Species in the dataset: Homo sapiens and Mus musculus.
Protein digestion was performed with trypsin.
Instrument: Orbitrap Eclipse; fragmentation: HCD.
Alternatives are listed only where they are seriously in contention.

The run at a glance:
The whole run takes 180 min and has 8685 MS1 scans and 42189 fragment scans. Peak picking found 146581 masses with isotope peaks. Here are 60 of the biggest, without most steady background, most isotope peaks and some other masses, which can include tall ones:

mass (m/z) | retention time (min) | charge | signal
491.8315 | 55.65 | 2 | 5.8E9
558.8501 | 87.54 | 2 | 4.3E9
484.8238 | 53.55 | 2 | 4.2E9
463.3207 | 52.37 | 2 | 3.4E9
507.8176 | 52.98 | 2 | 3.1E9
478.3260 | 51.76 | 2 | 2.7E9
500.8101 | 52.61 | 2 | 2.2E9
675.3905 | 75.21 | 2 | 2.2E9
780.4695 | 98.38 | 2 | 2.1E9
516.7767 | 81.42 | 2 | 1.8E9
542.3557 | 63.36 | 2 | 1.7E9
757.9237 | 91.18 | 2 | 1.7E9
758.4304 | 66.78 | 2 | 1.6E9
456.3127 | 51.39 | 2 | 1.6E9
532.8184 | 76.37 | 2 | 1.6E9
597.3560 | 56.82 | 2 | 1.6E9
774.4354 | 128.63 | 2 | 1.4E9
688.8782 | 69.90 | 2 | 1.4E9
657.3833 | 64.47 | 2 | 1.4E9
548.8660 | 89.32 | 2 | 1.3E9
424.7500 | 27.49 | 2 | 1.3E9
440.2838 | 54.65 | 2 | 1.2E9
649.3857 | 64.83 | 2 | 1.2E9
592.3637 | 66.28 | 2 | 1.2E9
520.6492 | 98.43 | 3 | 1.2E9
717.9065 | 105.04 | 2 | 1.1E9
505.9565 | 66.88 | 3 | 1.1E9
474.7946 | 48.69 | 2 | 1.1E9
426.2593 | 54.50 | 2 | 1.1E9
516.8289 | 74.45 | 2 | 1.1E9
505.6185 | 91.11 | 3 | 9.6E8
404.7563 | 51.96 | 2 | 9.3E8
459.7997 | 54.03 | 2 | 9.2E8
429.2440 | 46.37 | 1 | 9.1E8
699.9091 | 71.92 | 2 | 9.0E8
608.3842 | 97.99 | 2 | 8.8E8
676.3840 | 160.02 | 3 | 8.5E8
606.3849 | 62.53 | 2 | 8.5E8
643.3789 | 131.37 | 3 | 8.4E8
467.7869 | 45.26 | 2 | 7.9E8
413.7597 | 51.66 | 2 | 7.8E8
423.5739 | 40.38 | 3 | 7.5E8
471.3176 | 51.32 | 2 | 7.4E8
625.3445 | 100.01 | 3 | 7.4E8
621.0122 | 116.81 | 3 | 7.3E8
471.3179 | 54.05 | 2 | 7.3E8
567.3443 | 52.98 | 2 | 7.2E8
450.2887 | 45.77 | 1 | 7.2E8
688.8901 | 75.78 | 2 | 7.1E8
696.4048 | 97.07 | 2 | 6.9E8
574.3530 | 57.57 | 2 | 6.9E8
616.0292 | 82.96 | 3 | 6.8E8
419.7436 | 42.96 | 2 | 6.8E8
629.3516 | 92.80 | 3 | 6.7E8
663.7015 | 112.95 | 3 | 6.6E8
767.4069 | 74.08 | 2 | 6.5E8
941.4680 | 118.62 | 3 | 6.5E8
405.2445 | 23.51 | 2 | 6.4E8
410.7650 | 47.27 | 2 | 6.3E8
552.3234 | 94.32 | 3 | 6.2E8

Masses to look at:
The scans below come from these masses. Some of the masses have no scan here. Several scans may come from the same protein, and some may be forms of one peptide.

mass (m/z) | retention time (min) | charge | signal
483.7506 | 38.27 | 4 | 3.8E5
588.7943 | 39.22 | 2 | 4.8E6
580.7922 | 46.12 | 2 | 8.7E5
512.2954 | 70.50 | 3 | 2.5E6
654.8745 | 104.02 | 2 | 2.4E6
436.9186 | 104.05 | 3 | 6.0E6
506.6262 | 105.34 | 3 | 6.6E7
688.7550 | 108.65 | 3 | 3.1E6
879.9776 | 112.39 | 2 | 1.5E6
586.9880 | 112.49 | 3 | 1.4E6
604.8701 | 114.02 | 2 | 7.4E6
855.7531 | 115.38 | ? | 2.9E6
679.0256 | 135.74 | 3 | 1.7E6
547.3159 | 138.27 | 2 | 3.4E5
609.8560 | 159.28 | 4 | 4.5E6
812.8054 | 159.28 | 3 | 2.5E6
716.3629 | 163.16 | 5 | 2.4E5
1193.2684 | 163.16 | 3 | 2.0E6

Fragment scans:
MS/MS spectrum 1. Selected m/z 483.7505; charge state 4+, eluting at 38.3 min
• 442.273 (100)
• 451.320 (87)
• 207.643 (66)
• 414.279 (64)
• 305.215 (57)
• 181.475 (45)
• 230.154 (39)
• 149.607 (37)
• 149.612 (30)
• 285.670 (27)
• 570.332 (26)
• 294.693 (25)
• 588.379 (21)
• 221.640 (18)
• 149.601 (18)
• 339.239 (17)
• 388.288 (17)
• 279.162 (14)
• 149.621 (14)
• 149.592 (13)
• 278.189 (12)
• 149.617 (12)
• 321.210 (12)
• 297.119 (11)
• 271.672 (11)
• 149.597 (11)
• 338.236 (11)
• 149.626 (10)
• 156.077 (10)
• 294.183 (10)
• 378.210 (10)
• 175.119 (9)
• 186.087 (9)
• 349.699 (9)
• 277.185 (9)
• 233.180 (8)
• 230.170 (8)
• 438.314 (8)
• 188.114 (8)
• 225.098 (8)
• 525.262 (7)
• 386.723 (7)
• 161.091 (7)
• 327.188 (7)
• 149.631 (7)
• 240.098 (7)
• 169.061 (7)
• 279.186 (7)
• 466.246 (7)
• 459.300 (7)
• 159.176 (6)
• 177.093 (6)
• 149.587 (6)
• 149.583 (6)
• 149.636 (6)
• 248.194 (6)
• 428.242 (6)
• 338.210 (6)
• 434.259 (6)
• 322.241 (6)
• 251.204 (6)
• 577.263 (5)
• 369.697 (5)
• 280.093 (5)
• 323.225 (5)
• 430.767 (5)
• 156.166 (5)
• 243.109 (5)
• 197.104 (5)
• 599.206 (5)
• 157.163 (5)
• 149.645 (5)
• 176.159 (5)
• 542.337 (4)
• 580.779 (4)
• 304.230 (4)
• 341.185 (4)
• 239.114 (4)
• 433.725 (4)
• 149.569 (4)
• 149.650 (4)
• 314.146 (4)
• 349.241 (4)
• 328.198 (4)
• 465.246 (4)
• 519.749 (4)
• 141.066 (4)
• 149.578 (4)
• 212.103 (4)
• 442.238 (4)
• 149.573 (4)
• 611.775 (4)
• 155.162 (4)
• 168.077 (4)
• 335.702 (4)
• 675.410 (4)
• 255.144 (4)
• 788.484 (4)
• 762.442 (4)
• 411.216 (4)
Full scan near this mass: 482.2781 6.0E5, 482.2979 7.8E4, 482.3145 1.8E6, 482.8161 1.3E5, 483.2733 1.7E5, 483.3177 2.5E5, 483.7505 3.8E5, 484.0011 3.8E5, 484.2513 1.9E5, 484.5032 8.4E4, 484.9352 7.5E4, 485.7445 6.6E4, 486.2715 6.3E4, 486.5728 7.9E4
Matches:
1. (tmtpro)-HQQGQGDDSSHK(tmtpro) (very high)
From: Dual specificity tyrosine-phosphorylation-regulated kinase 1A (Dyrk1a, Q61214)
Annotation: 221.640 [b1++], 243.109 [int(GQG)], 285.670 [b2++], 294.693 [y2++], 305.215 [cleaved tag], 314.146 [int(QQG)], 338.210 [y3++], 341.185 [b3-NH3++], 349.699 [b3++], 369.697 [b4-NH3++], 378.210 [b4++], 414.279 [a1], 433.725 [b5-NH3++], 442.238 [b5++], 442.273 [b1], 451.320 [y1], 519.749 [b7-NH3++], 525.262 [y7++], 542.337 [a2], 570.332 [b2], 577.263 [b8-NH3++], 580.779 [y8-NH3++], 588.379 [y2], 675.410 [y3], 762.442 [y4]

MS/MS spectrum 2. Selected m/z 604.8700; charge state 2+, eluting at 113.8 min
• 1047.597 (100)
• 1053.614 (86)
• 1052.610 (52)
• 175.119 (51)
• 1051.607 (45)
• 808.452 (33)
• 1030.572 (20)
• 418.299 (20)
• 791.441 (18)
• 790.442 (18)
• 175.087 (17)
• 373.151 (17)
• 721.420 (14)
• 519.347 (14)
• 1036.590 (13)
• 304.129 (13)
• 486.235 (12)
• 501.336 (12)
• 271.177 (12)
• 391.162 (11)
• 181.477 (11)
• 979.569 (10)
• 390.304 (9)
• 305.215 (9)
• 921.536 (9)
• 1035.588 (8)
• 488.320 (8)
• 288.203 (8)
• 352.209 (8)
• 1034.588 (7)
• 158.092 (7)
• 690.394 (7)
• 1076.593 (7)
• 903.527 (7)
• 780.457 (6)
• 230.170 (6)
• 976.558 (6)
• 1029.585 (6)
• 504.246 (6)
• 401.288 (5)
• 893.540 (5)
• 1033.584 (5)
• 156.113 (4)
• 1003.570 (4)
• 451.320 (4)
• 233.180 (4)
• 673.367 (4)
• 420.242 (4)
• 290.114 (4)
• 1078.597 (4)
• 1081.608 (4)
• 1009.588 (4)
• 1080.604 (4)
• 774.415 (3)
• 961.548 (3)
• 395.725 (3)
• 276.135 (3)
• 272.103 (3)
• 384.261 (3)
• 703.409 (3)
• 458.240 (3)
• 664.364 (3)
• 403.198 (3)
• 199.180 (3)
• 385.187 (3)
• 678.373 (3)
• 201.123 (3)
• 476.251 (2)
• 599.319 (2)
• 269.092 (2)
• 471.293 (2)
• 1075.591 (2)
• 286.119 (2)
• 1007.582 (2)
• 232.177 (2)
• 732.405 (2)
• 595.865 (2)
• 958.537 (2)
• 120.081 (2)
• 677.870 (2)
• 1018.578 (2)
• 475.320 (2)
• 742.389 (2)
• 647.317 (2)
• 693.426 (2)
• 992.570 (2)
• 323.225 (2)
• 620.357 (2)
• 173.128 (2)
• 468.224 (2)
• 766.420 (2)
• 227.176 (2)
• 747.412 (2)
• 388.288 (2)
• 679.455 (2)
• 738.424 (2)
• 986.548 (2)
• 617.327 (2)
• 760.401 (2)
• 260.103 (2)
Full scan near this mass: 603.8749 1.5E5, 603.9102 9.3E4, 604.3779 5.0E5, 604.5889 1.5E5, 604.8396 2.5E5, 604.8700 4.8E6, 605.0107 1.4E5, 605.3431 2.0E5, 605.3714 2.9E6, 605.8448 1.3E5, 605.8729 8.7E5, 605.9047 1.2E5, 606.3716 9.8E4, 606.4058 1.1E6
Matches:
1. (tmtpro)-IGVM(ox)SLIR (very high)
From: Chromodomain-helicase-DNA-binding protein 4 (Chd4, Q6PDQ2)
Annotation: 158.092 [y1-NH3], 175.119 [y1], 271.177 [y2-NH3], 288.203 [y2], 305.215 [cleaved tag], 384.261 [y3-NH3], 390.304 [a1], 391.162 [int(GVM(ox)S)], 401.288 [y3], 418.299 [b1], 471.293 [y4-NH3], 475.320 [b2], 488.320 [y4], 595.865 [parent-H2O++], 693.426 [a4], 703.409 [b4-H2O], 721.420 [b4], 774.415 [y7-NH3], 780.457 [a5], 790.442 [b5-H2O], 791.441 [y7], 808.452 [b5], 893.540 [a6], 903.527 [b6-H2O], 921.536 [b6]

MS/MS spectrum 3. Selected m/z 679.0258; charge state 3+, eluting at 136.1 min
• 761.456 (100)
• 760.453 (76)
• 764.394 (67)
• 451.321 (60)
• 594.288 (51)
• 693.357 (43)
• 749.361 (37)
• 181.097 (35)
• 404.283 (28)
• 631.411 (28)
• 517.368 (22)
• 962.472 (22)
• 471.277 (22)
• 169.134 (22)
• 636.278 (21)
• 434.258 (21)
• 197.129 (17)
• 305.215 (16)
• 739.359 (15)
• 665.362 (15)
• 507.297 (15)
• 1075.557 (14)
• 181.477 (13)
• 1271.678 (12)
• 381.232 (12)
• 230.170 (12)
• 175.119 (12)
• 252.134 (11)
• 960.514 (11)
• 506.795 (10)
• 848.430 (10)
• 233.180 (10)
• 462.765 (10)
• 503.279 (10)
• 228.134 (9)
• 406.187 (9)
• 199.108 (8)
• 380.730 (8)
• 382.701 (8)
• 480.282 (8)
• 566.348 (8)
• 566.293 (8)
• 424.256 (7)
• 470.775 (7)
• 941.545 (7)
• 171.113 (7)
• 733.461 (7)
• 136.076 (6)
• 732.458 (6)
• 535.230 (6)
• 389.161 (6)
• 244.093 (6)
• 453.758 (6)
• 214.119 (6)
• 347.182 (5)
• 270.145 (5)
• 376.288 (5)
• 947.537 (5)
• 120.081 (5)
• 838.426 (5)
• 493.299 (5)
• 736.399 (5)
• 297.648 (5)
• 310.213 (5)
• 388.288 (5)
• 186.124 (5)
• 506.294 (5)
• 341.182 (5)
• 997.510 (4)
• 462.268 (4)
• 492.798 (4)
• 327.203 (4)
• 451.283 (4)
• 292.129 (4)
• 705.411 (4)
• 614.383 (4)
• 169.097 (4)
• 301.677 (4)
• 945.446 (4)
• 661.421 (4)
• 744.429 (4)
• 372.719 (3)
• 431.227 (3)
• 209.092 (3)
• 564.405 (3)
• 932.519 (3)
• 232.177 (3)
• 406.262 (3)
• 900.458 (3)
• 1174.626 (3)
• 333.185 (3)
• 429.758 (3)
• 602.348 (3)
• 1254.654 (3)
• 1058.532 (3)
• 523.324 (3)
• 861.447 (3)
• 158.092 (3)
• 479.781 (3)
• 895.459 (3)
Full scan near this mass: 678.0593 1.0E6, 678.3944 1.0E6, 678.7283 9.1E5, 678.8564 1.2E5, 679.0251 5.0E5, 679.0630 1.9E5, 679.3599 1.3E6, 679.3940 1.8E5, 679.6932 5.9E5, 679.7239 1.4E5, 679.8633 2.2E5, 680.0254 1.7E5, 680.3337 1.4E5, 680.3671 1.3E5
Matches:
1. (tmtpro)-EC(cam)VAPVLNVLTEC(cam)AR (very high)
From: Chaperone Ric-8A (Ric8a, Q3TIR3)
Annotation: 158.092 [y1-NH3], 175.119 [y1], 305.215 [cleaved tag], 310.213 [int(PVL)], 327.203 [int(VLN)], 389.161 [y3-NH3], 406.187 [y3], 406.262 [a1], 424.256 [int(PVLN)], 434.258 [b1], 523.324 [int(PVLNV)], 535.230 [y4], 566.293 [a2], 594.288 [b2], 636.278 [y5], 665.362 [a3], 693.357 [b3], 736.399 [a4], 749.361 [y6], 764.394 [b4], 848.430 [y7], 861.447 [b5], 932.519 [a6], 945.446 [y8-NH3], 960.514 [b6], 962.472 [y8], 1058.532 [y9-NH3], 1075.557 [y9], 1174.626 [y10], 1254.654 [y11-NH3], 1271.678 [y11]

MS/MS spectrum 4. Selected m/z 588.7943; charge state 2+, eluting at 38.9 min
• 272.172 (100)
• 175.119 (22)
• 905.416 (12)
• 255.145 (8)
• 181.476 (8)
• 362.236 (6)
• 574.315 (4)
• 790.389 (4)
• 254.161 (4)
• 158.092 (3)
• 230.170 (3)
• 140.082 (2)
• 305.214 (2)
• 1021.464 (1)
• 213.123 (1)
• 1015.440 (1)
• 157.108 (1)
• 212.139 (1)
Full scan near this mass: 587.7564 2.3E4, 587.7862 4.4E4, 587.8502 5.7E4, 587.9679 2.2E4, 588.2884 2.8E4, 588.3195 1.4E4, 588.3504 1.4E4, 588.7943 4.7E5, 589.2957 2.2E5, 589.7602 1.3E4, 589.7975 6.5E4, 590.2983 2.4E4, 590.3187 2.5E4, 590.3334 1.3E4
Matches:
1. (tmtpro)-GPDTDDPR (very high)
From: Protein kinase C alpha type (Prkca, P20444)
Annotation: 157.108 [y1-H2O], 158.092 [y1-NH3], 175.119 [y1], 254.161 [y2-H2O], 255.145 [y2-NH3], 272.172 [y2], 305.214 [cleaved tag], 362.236 [b1], 574.315 [b3], 790.389 [b5], 905.416 [b6]

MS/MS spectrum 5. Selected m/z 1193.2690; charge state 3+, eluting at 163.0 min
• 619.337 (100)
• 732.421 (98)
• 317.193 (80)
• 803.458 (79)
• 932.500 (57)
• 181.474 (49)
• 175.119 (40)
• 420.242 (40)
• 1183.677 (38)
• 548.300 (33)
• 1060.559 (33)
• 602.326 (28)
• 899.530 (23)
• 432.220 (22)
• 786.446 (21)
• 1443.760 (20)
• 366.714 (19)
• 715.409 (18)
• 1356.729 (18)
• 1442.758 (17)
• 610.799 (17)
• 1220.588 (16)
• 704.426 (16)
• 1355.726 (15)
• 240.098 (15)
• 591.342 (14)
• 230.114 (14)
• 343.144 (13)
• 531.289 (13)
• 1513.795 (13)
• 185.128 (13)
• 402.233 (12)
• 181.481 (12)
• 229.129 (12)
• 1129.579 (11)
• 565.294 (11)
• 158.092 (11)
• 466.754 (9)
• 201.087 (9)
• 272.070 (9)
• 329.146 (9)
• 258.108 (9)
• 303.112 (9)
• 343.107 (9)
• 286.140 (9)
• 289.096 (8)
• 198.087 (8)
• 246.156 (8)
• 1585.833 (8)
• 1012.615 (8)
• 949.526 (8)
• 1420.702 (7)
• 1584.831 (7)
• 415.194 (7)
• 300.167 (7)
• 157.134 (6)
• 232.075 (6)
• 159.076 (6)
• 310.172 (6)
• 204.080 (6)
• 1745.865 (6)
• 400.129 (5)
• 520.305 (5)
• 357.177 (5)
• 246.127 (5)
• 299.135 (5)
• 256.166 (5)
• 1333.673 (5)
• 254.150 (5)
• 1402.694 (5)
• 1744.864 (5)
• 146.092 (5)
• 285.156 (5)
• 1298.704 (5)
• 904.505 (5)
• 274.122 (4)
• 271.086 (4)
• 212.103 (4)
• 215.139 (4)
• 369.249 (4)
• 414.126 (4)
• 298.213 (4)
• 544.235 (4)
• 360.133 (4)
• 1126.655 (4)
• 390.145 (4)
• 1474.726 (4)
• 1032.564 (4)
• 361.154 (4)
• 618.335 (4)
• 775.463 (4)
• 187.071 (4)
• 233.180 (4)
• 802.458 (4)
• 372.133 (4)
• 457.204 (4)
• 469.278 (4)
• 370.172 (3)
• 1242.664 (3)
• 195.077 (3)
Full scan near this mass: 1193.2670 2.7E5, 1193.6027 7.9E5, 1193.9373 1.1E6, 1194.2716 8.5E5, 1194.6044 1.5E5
Matches:
1. (tmtpro)-DQALAEQC(cam)LSALTQC(cam)AASGDGNILALAVDAAR (very high)
From: Methylmalonyl-CoA mutase, mitochondrial (Mmut, P16332)
Annotation: 157.134 [int(AL-CO)], 158.092 [y1-NH3], 159.076 [int(SA)], 175.119 [y1], 185.128 [int(AL)], 187.071 [int(DA)], 201.087 [int(AE)], 204.080 [int(C(cam)A-CO)], 212.103 [int(TQ-H2O)], 215.139 [int(LT)], 229.129 [y2-NH3], 230.114 [int(TQ)], 232.075 [int(C(cam)A)], 240.098 [int(EQ-H2O)], 246.127 [int(C(cam)L-CO)], 246.156 [y2], 256.166 [int(ALA)], 258.108 [int(EQ)], 274.122 [int(C(cam)L)], 285.156 [int(GNI)], 286.140 [int(AVD)], 289.096 [int(QC(cam))], 298.213 [int(ILA)], 300.167 [y3-NH3], 303.112 [int(C(cam)AA)], 317.193 [y3], 329.146 [int(AEQ)], 343.144 [int(C(cam)LS-H2O)], 357.177 [int(AVDA)], 360.133 [int(QC(cam)A)], 361.154 [int(C(cam)LS)], 369.249 [int(LALA)], 372.133 [int(TQC(cam)-H2O)], 390.145 [int(TQC(cam))], 415.194 [y4-NH3], 420.242 [b1], 432.220 [y4], 520.305 [a2], 531.289 [y5], 548.300 [b2], 591.342 [a3], 602.326 [y6], 619.337 [b3], 704.426 [a4], 715.409 [y7], 732.421 [b4], 775.463 [a5], 786.446 [y8], 803.458 [b5], 899.530 [y9], 904.505 [a6], 932.500 [b6], 1012.615 [y10], 1032.564 [a7], 1060.559 [b7], 1126.655 [y11], 1183.677 [y12], 1220.588 [b8], 1298.704 [y13], 1333.673 [b9], 1355.726 [y14], 1356.729 [y14 isotope], 1402.694 [b10-H2O], 1420.702 [b10], 1442.758 [y15], 1443.760 [y15 isotope], 1474.726 [b11-NH3], 1513.795 [y16], 1584.831 [y17], 1585.833 [y17 isotope], 1744.864 [y18], 1745.865 [y18 isotope]

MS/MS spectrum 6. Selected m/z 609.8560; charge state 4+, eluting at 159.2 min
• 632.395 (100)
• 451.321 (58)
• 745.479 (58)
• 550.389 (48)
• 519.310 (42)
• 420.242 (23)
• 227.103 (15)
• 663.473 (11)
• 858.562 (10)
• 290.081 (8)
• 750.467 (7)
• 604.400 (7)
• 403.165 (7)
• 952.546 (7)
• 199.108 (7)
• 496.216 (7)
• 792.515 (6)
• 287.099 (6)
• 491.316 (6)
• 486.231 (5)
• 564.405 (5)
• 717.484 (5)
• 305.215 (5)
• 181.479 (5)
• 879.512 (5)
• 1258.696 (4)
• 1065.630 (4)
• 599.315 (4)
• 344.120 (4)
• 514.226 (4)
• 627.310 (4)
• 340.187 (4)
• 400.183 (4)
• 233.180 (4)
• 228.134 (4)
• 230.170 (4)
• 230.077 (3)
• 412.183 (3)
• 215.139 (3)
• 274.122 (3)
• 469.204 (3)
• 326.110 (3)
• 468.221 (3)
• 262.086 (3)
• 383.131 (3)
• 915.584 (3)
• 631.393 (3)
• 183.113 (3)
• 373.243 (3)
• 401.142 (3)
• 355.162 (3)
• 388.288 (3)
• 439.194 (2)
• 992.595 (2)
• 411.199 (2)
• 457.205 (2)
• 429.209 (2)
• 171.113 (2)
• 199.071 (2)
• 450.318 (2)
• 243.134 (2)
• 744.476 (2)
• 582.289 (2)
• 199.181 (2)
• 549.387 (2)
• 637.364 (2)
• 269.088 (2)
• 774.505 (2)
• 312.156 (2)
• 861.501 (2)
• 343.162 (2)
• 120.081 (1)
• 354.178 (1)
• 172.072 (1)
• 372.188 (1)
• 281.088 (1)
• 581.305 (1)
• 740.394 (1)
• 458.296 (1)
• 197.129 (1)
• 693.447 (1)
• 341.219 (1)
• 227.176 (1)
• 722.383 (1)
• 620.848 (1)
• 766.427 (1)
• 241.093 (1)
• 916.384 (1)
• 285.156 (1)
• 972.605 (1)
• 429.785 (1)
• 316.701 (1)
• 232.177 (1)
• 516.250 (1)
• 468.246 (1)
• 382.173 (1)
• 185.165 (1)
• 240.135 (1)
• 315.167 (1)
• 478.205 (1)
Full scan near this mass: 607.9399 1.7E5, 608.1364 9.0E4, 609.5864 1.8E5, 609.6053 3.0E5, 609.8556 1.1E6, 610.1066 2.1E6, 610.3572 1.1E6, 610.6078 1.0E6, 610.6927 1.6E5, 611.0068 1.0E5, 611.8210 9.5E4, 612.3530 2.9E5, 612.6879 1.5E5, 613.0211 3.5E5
Matches:
1. (tmtpro)-DVLILGGGDGGILC(cam)EIVK(tmtpro) (very high)
From: Spermine synthase (Sms, P97355)
Annotation: 171.113 [int(LG)], 172.072 [int(GGG)], 199.181 [int(LI-CO)], 215.139 [int(EI-CO)], 227.176 [int(LI)], 228.134 [int(LGG)], 230.077 [int(GGD)], 243.134 [int(EI)], 262.086 [int(C(cam)E-CO)], 274.122 [int(LC(cam))], 285.156 [int(LGGG)], 287.099 [int(GGGD)], 290.081 [int(C(cam)E)], 305.215 [cleaved tag], 341.219 [int(ILGG)], 343.162 [int(DGGI)], 403.165 [int(LC(cam)E)], 420.242 [b1], 451.321 [y1], 491.316 [a2], 516.250 [int(ILC(cam)E)], 519.310 [b2], 550.389 [y2], 604.400 [a3], 632.395 [b3], 663.473 [y3], 717.484 [a4], 745.479 [b4], 774.505 [y4-H2O], 792.515 [y4], 858.562 [b5], 915.584 [b6], 952.546 [y5], 972.605 [b7], 1065.630 [y6], 1258.696 [b11]

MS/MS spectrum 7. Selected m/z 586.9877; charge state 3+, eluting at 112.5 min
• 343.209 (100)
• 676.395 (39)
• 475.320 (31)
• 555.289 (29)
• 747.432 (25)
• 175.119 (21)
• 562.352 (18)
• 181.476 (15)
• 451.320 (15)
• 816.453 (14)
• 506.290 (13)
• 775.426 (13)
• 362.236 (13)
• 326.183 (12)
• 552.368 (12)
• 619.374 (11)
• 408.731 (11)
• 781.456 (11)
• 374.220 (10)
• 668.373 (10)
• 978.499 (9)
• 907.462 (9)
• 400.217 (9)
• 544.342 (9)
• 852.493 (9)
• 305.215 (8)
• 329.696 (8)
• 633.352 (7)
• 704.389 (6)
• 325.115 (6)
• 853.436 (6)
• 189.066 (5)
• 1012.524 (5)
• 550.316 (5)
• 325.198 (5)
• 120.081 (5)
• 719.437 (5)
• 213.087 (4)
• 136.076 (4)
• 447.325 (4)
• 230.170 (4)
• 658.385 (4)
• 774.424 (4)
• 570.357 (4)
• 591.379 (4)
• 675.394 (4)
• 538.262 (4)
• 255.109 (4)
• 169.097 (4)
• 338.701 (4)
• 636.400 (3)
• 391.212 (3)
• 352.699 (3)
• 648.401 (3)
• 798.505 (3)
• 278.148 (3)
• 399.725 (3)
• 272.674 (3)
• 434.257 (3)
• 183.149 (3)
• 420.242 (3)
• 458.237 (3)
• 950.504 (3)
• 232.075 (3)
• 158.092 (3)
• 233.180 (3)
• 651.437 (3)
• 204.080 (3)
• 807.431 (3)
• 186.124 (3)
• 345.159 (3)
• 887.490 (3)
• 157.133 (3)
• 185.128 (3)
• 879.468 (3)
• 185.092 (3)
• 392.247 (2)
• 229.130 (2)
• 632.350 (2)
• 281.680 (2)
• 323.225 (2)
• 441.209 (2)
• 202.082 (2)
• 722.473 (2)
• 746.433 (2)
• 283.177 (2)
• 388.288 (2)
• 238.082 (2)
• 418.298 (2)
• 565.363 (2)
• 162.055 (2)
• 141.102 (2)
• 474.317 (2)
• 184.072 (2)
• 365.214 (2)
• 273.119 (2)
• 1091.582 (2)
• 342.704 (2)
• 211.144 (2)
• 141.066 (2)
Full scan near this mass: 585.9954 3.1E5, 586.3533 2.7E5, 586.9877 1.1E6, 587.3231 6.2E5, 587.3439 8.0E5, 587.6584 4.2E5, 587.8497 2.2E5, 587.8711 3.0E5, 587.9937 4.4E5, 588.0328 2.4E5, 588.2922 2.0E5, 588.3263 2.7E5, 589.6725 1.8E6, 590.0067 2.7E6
Matches:
1. (tmtpro)-GLSNAC(cam)ALLPDPAR (very high)
From: Prosaposin (Psap, Q61207)
Annotation: 141.102 [int(PA-CO)], 157.133 [int(AL-CO)], 158.092 [y1-NH3], 169.097 [int(PA)], 175.119 [y1], 183.149 [int(LP-CO)], 184.072 [int(SN-H2O)], 185.092 [int(PD-CO)], 185.128 [int(AL)], 202.082 [int(SN)], 204.080 [int(AC(cam)-CO)], 211.144 [int(LP)], 213.087 [int(PD)], 229.130 [y2-NH3], 232.075 [int(AC(cam))], 255.109 [int(SNA-H2O)], 273.119 [int(SNA)], 278.148 [y5++], 305.215 [cleaved tag], 325.198 [y3-H2O], 326.183 [y3-NH3], 343.209 [y3], 345.159 [int(C(cam)AL)], 362.236 [b1], 441.209 [y4-NH3], 447.325 [a2], 458.237 [y4], 475.320 [b2], 538.262 [y5-NH3], 544.342 [b3-H2O], 555.289 [y5], 562.352 [b3], 648.401 [a4], 658.385 [b4-H2O], 668.373 [y6], 676.395 [b4], 719.437 [a5], 747.432 [b5], 781.456 [y7], 852.493 [y8], 879.468 [a6], 907.462 [b6], 950.504 [a7], 978.499 [b7], 1012.524 [y9], 1091.582 [b8]

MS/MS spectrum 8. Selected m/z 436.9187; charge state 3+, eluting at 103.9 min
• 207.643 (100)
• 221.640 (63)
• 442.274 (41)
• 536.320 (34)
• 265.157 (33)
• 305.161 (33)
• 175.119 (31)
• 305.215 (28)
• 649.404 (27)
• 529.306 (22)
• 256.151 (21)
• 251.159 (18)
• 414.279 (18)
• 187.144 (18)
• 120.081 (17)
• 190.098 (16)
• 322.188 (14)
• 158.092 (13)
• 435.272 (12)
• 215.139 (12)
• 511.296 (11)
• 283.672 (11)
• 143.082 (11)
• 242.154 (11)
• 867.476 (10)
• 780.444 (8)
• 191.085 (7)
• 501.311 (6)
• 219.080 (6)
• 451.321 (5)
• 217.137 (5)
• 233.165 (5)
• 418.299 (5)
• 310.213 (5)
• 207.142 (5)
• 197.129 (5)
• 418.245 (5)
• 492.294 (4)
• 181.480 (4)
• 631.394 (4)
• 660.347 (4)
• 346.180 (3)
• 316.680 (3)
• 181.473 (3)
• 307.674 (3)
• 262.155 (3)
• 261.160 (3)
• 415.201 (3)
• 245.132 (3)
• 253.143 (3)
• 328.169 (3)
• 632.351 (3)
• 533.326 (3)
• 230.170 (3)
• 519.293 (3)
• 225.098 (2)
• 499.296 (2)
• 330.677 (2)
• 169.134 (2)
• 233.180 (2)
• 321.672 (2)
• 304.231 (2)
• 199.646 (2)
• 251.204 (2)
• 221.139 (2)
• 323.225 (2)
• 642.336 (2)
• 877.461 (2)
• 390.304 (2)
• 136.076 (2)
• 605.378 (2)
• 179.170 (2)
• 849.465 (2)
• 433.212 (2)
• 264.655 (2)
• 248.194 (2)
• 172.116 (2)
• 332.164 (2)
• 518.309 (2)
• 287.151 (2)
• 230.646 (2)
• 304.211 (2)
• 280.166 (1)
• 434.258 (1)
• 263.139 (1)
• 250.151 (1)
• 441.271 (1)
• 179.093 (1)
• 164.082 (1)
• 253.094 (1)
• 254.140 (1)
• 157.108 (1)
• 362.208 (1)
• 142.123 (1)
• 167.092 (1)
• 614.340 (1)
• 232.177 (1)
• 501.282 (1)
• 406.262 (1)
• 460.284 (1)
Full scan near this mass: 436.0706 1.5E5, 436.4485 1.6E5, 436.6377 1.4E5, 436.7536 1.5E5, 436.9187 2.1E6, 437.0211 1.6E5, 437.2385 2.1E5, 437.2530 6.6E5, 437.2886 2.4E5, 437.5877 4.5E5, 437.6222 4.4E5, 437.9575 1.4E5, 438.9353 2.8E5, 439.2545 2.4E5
Matches:
1. (tmtpro)-HSMLTIFR (very high)
From: 1-acyl-sn-glycerol-3-phosphate acyltransferase alpha (Agpat1, O35083)
Annotation: 120.081 [imm(F)], 157.108 [y1-H2O], 158.092 [y1-NH3], 175.119 [y1], 187.144 [int(LT-CO)], 191.085 [int(SM-CO)], 197.129 [int(LT-H2O)], 215.139 [int(LT)], 217.137 [int(ML-CO)], 219.080 [int(SM)], 221.640 [b1++], 233.165 [int(IF-CO)], 245.132 [int(ML)], 256.151 [b2-H2O++], 261.160 [int(IF)], 265.157 [b2++], 305.161 [y2-NH3], 305.215 [cleaved tag], 321.672 [b3-H2O++], 322.188 [y2], 328.169 [int(MLT-H2O)], 330.677 [b3++], 332.164 [int(SML)], 346.180 [int(MLT)], 362.208 [int(TIF)], 414.279 [a1], 418.245 [y3-NH3], 433.212 [int(SMLT)], 435.272 [y3], 442.274 [b1], 501.311 [a2], 511.296 [b2-H2O], 518.309 [y4-H2O], 519.293 [y4-NH3], 529.306 [b2], 536.320 [y4], 631.394 [y5-H2O], 632.351 [a3], 642.336 [b3-H2O], 649.404 [y5], 660.347 [b3], 780.444 [y6], 849.465 [y7-H2O], 867.476 [y7]

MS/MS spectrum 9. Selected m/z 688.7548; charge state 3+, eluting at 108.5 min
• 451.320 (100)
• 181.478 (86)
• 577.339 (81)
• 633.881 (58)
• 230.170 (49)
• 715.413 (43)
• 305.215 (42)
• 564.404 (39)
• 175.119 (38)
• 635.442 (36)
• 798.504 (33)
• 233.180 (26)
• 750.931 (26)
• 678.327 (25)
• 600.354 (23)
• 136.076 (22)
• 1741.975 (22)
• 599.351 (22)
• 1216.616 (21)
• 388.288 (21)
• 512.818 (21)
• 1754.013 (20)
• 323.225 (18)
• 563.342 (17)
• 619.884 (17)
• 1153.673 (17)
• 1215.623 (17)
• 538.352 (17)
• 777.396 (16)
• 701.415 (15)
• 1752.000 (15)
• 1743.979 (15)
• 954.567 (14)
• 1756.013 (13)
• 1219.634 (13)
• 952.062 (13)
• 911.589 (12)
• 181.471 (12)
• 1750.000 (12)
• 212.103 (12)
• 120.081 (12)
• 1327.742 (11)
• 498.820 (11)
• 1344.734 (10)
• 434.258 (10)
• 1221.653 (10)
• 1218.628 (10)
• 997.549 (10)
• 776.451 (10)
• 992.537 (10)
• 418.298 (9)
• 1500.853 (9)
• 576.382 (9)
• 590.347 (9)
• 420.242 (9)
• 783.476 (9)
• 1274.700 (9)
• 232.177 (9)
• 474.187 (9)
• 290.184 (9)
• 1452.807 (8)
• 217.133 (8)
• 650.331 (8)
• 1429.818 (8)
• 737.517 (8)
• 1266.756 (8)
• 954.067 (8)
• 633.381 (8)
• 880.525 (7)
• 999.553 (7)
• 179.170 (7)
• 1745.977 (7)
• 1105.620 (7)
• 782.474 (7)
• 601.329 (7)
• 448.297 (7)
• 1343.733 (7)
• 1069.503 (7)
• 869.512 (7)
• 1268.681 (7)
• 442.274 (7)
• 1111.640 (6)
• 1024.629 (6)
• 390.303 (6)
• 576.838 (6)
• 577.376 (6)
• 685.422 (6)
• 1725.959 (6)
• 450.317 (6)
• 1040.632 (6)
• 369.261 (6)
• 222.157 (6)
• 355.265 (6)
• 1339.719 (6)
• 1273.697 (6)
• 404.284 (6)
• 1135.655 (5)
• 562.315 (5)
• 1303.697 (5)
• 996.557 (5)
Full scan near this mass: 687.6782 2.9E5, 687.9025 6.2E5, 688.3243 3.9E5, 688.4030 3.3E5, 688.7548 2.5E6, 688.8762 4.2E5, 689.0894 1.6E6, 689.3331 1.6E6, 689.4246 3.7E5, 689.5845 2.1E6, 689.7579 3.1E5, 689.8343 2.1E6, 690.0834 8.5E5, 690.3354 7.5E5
Matches:
1. (tmtpro)-K(tmtpro)GTEELYAIK(tmtpro) (very high)
From: Protein kinase C alpha type (Prkca, P20444)
Annotation: 136.076 [imm(Y)], 305.215 [cleaved tag], 369.261 [b1++], 448.297 [b3++], 451.320 [y1], 512.818 [b4++], 564.404 [y2], 577.339 [b5++], 633.881 [b6++], 635.442 [y3], 715.413 [b7++], 737.517 [b1], 750.931 [b8++], 798.504 [y4], 911.589 [y5], 1024.629 [b4], 1040.632 [y6], 1135.655 [b5-H2O], 1153.673 [b5], 1266.756 [b6], 1327.742 [y9], 1429.818 [b7], 1500.853 [b8]

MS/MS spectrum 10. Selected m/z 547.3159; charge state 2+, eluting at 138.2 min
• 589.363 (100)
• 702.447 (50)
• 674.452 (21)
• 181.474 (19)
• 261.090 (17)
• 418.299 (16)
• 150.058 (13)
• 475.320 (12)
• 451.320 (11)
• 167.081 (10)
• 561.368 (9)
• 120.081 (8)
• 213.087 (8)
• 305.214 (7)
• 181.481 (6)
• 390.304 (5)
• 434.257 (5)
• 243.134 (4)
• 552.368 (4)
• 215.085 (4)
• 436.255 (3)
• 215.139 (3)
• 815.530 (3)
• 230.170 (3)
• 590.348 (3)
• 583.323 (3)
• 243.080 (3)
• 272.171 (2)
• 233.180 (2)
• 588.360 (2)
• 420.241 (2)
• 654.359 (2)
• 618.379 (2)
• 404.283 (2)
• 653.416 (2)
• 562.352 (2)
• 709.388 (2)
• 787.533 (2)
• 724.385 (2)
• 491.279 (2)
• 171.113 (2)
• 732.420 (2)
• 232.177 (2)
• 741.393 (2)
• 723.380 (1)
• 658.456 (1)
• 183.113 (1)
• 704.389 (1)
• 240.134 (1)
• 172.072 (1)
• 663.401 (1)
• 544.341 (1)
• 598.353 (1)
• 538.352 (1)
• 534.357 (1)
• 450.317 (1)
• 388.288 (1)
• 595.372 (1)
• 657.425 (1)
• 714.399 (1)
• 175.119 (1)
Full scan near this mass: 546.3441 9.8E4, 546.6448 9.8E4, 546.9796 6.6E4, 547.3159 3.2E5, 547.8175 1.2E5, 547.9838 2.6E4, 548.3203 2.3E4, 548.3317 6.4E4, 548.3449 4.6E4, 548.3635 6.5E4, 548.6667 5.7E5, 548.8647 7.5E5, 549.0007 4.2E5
Matches:
1. (tmtpro)-LGNLLEM (very high)
From: Deoxyguanosine kinase, mitochondrial (Dguok, Q9QX60)
Annotation: 150.058 [y1], 172.072 [int(GN)], 215.139 [int(LE-CO)], 243.134 [int(LE)], 261.090 [y2-H2O], 305.214 [cleaved tag], 390.304 [a1], 418.299 [b1], 475.320 [b2], 561.368 [a3], 589.363 [b3], 674.452 [a4], 702.447 [b4], 787.533 [a5], 815.530 [b5]

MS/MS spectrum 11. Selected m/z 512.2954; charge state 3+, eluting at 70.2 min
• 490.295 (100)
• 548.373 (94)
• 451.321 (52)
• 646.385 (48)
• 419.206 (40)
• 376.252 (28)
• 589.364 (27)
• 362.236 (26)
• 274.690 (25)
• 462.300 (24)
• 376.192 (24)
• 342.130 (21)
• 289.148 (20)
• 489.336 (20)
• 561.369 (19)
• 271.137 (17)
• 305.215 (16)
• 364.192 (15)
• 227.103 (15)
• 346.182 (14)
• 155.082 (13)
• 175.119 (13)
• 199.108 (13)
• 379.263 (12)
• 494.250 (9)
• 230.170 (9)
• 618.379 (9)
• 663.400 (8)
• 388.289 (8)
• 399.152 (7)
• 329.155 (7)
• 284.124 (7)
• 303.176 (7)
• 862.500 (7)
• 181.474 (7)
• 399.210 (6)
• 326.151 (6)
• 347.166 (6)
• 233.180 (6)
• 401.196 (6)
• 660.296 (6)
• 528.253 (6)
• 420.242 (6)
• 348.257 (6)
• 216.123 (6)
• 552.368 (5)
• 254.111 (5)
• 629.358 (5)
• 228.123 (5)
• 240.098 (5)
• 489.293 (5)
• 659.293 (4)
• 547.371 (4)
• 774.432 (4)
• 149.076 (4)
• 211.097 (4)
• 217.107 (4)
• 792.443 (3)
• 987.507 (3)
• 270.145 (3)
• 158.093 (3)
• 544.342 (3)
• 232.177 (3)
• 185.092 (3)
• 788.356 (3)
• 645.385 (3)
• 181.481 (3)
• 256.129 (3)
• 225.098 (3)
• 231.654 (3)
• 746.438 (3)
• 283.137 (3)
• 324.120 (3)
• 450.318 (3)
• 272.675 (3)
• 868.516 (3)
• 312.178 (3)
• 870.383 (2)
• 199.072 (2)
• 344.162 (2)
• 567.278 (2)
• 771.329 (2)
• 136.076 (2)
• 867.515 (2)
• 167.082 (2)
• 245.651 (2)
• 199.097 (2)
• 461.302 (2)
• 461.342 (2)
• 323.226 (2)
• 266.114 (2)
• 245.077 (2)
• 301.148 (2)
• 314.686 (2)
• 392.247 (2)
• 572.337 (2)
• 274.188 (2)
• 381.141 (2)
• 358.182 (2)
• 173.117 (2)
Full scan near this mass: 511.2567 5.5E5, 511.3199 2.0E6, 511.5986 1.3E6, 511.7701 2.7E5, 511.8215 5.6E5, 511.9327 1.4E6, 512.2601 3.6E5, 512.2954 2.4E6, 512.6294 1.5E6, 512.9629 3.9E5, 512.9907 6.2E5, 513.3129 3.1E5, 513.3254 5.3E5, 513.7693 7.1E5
Matches:
1. (tmtpro)-GQVGPEDPK(tmtpro) (very high)
From: Opioid growth factor receptor (Ogfr, Q99PG2)
Annotation: 155.082 [int(GP)], 199.108 [int(PE-CO)], 227.103 [int(PE)], 245.077 [int(ED)], 266.114 [int(GPE-H2O)], 274.690 [y2++], 284.124 [int(GPE)], 305.215 [cleaved tag], 324.120 [int(PED-H2O)], 342.130 [int(PED)], 362.236 [b1], 399.152 [int(GPED)], 451.321 [y1], 462.300 [a2], 490.295 [b2], 548.373 [y2], 561.369 [a3], 572.337 [b3-NH3], 589.364 [b3], 629.358 [b4-NH3], 645.385 [y3-H2O], 646.385 [b4], 663.400 [y3], 774.432 [y4-H2O], 792.443 [y4], 987.507 [b7]

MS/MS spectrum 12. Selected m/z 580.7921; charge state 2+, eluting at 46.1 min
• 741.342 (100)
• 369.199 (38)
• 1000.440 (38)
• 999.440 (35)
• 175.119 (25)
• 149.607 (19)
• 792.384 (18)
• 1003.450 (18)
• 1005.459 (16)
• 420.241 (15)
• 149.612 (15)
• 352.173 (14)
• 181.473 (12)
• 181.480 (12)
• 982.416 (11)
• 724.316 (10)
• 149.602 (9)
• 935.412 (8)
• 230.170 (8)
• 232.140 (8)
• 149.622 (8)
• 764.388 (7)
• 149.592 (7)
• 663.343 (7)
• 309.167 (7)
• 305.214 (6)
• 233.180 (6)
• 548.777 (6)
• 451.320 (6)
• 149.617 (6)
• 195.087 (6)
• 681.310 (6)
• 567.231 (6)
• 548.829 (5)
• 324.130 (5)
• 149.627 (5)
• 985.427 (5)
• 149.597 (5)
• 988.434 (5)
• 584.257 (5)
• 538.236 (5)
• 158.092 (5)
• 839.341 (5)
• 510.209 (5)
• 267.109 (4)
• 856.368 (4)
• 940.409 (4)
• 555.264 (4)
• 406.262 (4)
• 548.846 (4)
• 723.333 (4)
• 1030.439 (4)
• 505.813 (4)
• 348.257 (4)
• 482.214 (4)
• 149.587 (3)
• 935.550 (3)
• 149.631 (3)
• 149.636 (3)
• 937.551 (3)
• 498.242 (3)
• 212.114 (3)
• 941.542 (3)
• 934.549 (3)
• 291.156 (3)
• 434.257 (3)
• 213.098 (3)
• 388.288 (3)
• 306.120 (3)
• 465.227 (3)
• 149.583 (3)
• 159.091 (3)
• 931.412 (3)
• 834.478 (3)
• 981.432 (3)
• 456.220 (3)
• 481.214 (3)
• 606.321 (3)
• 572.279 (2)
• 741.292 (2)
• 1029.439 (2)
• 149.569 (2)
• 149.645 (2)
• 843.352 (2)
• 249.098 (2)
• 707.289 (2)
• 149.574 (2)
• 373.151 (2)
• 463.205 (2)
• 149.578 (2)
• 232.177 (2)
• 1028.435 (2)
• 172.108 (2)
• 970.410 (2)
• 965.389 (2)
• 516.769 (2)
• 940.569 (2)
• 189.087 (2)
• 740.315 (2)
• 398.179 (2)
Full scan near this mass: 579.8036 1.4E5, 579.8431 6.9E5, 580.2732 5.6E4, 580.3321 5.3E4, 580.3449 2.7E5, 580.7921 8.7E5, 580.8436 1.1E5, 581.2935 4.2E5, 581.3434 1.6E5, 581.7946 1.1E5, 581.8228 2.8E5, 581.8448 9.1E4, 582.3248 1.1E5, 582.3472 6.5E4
Matches:
1. (tmtpro)-DWGEHGR (very high)
From: Scaffold attachment factor B1 (Safb, D3YXK2)
Annotation: 158.092 [y1-NH3], 159.091 [imm(W)], 175.119 [y1], 232.140 [y2], 305.214 [cleaved tag], 306.120 [int(GEH-H2O)], 324.130 [int(GEH)], 352.173 [y3-NH3], 369.199 [y3], 373.151 [int(WGE)], 420.241 [b1], 456.220 [b5-H2O++], 465.227 [b5++], 481.214 [y4-NH3], 498.242 [y4], 510.209 [int(WGEH)], 538.236 [y5-NH3], 555.264 [y5], 572.279 [parent-NH3++], 606.321 [b2], 663.343 [b3], 723.333 [y6-H2O], 724.316 [y6-NH3], 741.342 [y6], 764.388 [a4], 792.384 [b4]

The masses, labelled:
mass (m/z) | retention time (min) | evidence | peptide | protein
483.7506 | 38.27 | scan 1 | (tmtpro)-HQQGQGDDSSHK(tmtpro) | Dyrk1a
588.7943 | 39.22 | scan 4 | (tmtpro)-GPDTDDPR | Prkca
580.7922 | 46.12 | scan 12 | (tmtpro)-DWGEHGR | Safb
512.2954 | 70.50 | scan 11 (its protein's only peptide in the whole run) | (tmtpro)-GQVGPEDPK(tmtpro) | Ogfr (rests on one peptide)
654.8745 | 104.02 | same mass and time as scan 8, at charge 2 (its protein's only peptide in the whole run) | (tmtpro)-HSMLTIFR | Agpat1 (rests on one peptide)
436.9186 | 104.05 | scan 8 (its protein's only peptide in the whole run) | (tmtpro)-HSMLTIFR | Agpat1 (rests on one peptide)
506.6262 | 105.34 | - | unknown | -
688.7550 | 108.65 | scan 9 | (tmtpro)-K(tmtpro)GTEELYAIK(tmtpro) | Prkca
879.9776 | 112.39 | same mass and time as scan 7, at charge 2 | (tmtpro)-GLSNAC(cam)ALLPDPAR | Psap
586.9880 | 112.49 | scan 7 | (tmtpro)-GLSNAC(cam)ALLPDPAR | Psap
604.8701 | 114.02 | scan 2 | (tmtpro)-IGVM(ox)SLIR | Chd4
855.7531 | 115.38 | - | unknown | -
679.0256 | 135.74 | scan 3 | (tmtpro)-EC(cam)VAPVLNVLTEC(cam)AR | Ric8a
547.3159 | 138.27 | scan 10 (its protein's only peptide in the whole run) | (tmtpro)-LGNLLEM | Dguok (rests on one peptide)
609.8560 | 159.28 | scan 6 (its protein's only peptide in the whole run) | (tmtpro)-DVLILGGGDGGILC(cam)EIVK(tmtpro) | Sms (rests on one peptide)
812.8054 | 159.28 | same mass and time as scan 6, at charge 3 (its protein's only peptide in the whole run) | (tmtpro)-DVLILGGGDGGILC(cam)EIVK(tmtpro) | Sms (rests on one peptide)
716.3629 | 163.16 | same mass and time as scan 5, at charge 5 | (tmtpro)-DQALAEQC(cam)LSALTQC(cam)AASGDGNILALAVDAAR | Mmut
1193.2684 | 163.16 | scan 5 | (tmtpro)-DQALAEQC(cam)LSALTQC(cam)AASGDGNILALAVDAAR | Mmut

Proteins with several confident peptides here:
- Scans 4 and 9: 2 peptides of Protein kinase C alpha type (Prkca, P20444). These scans cover residues 92-99 and 359-368 of its 672 residues.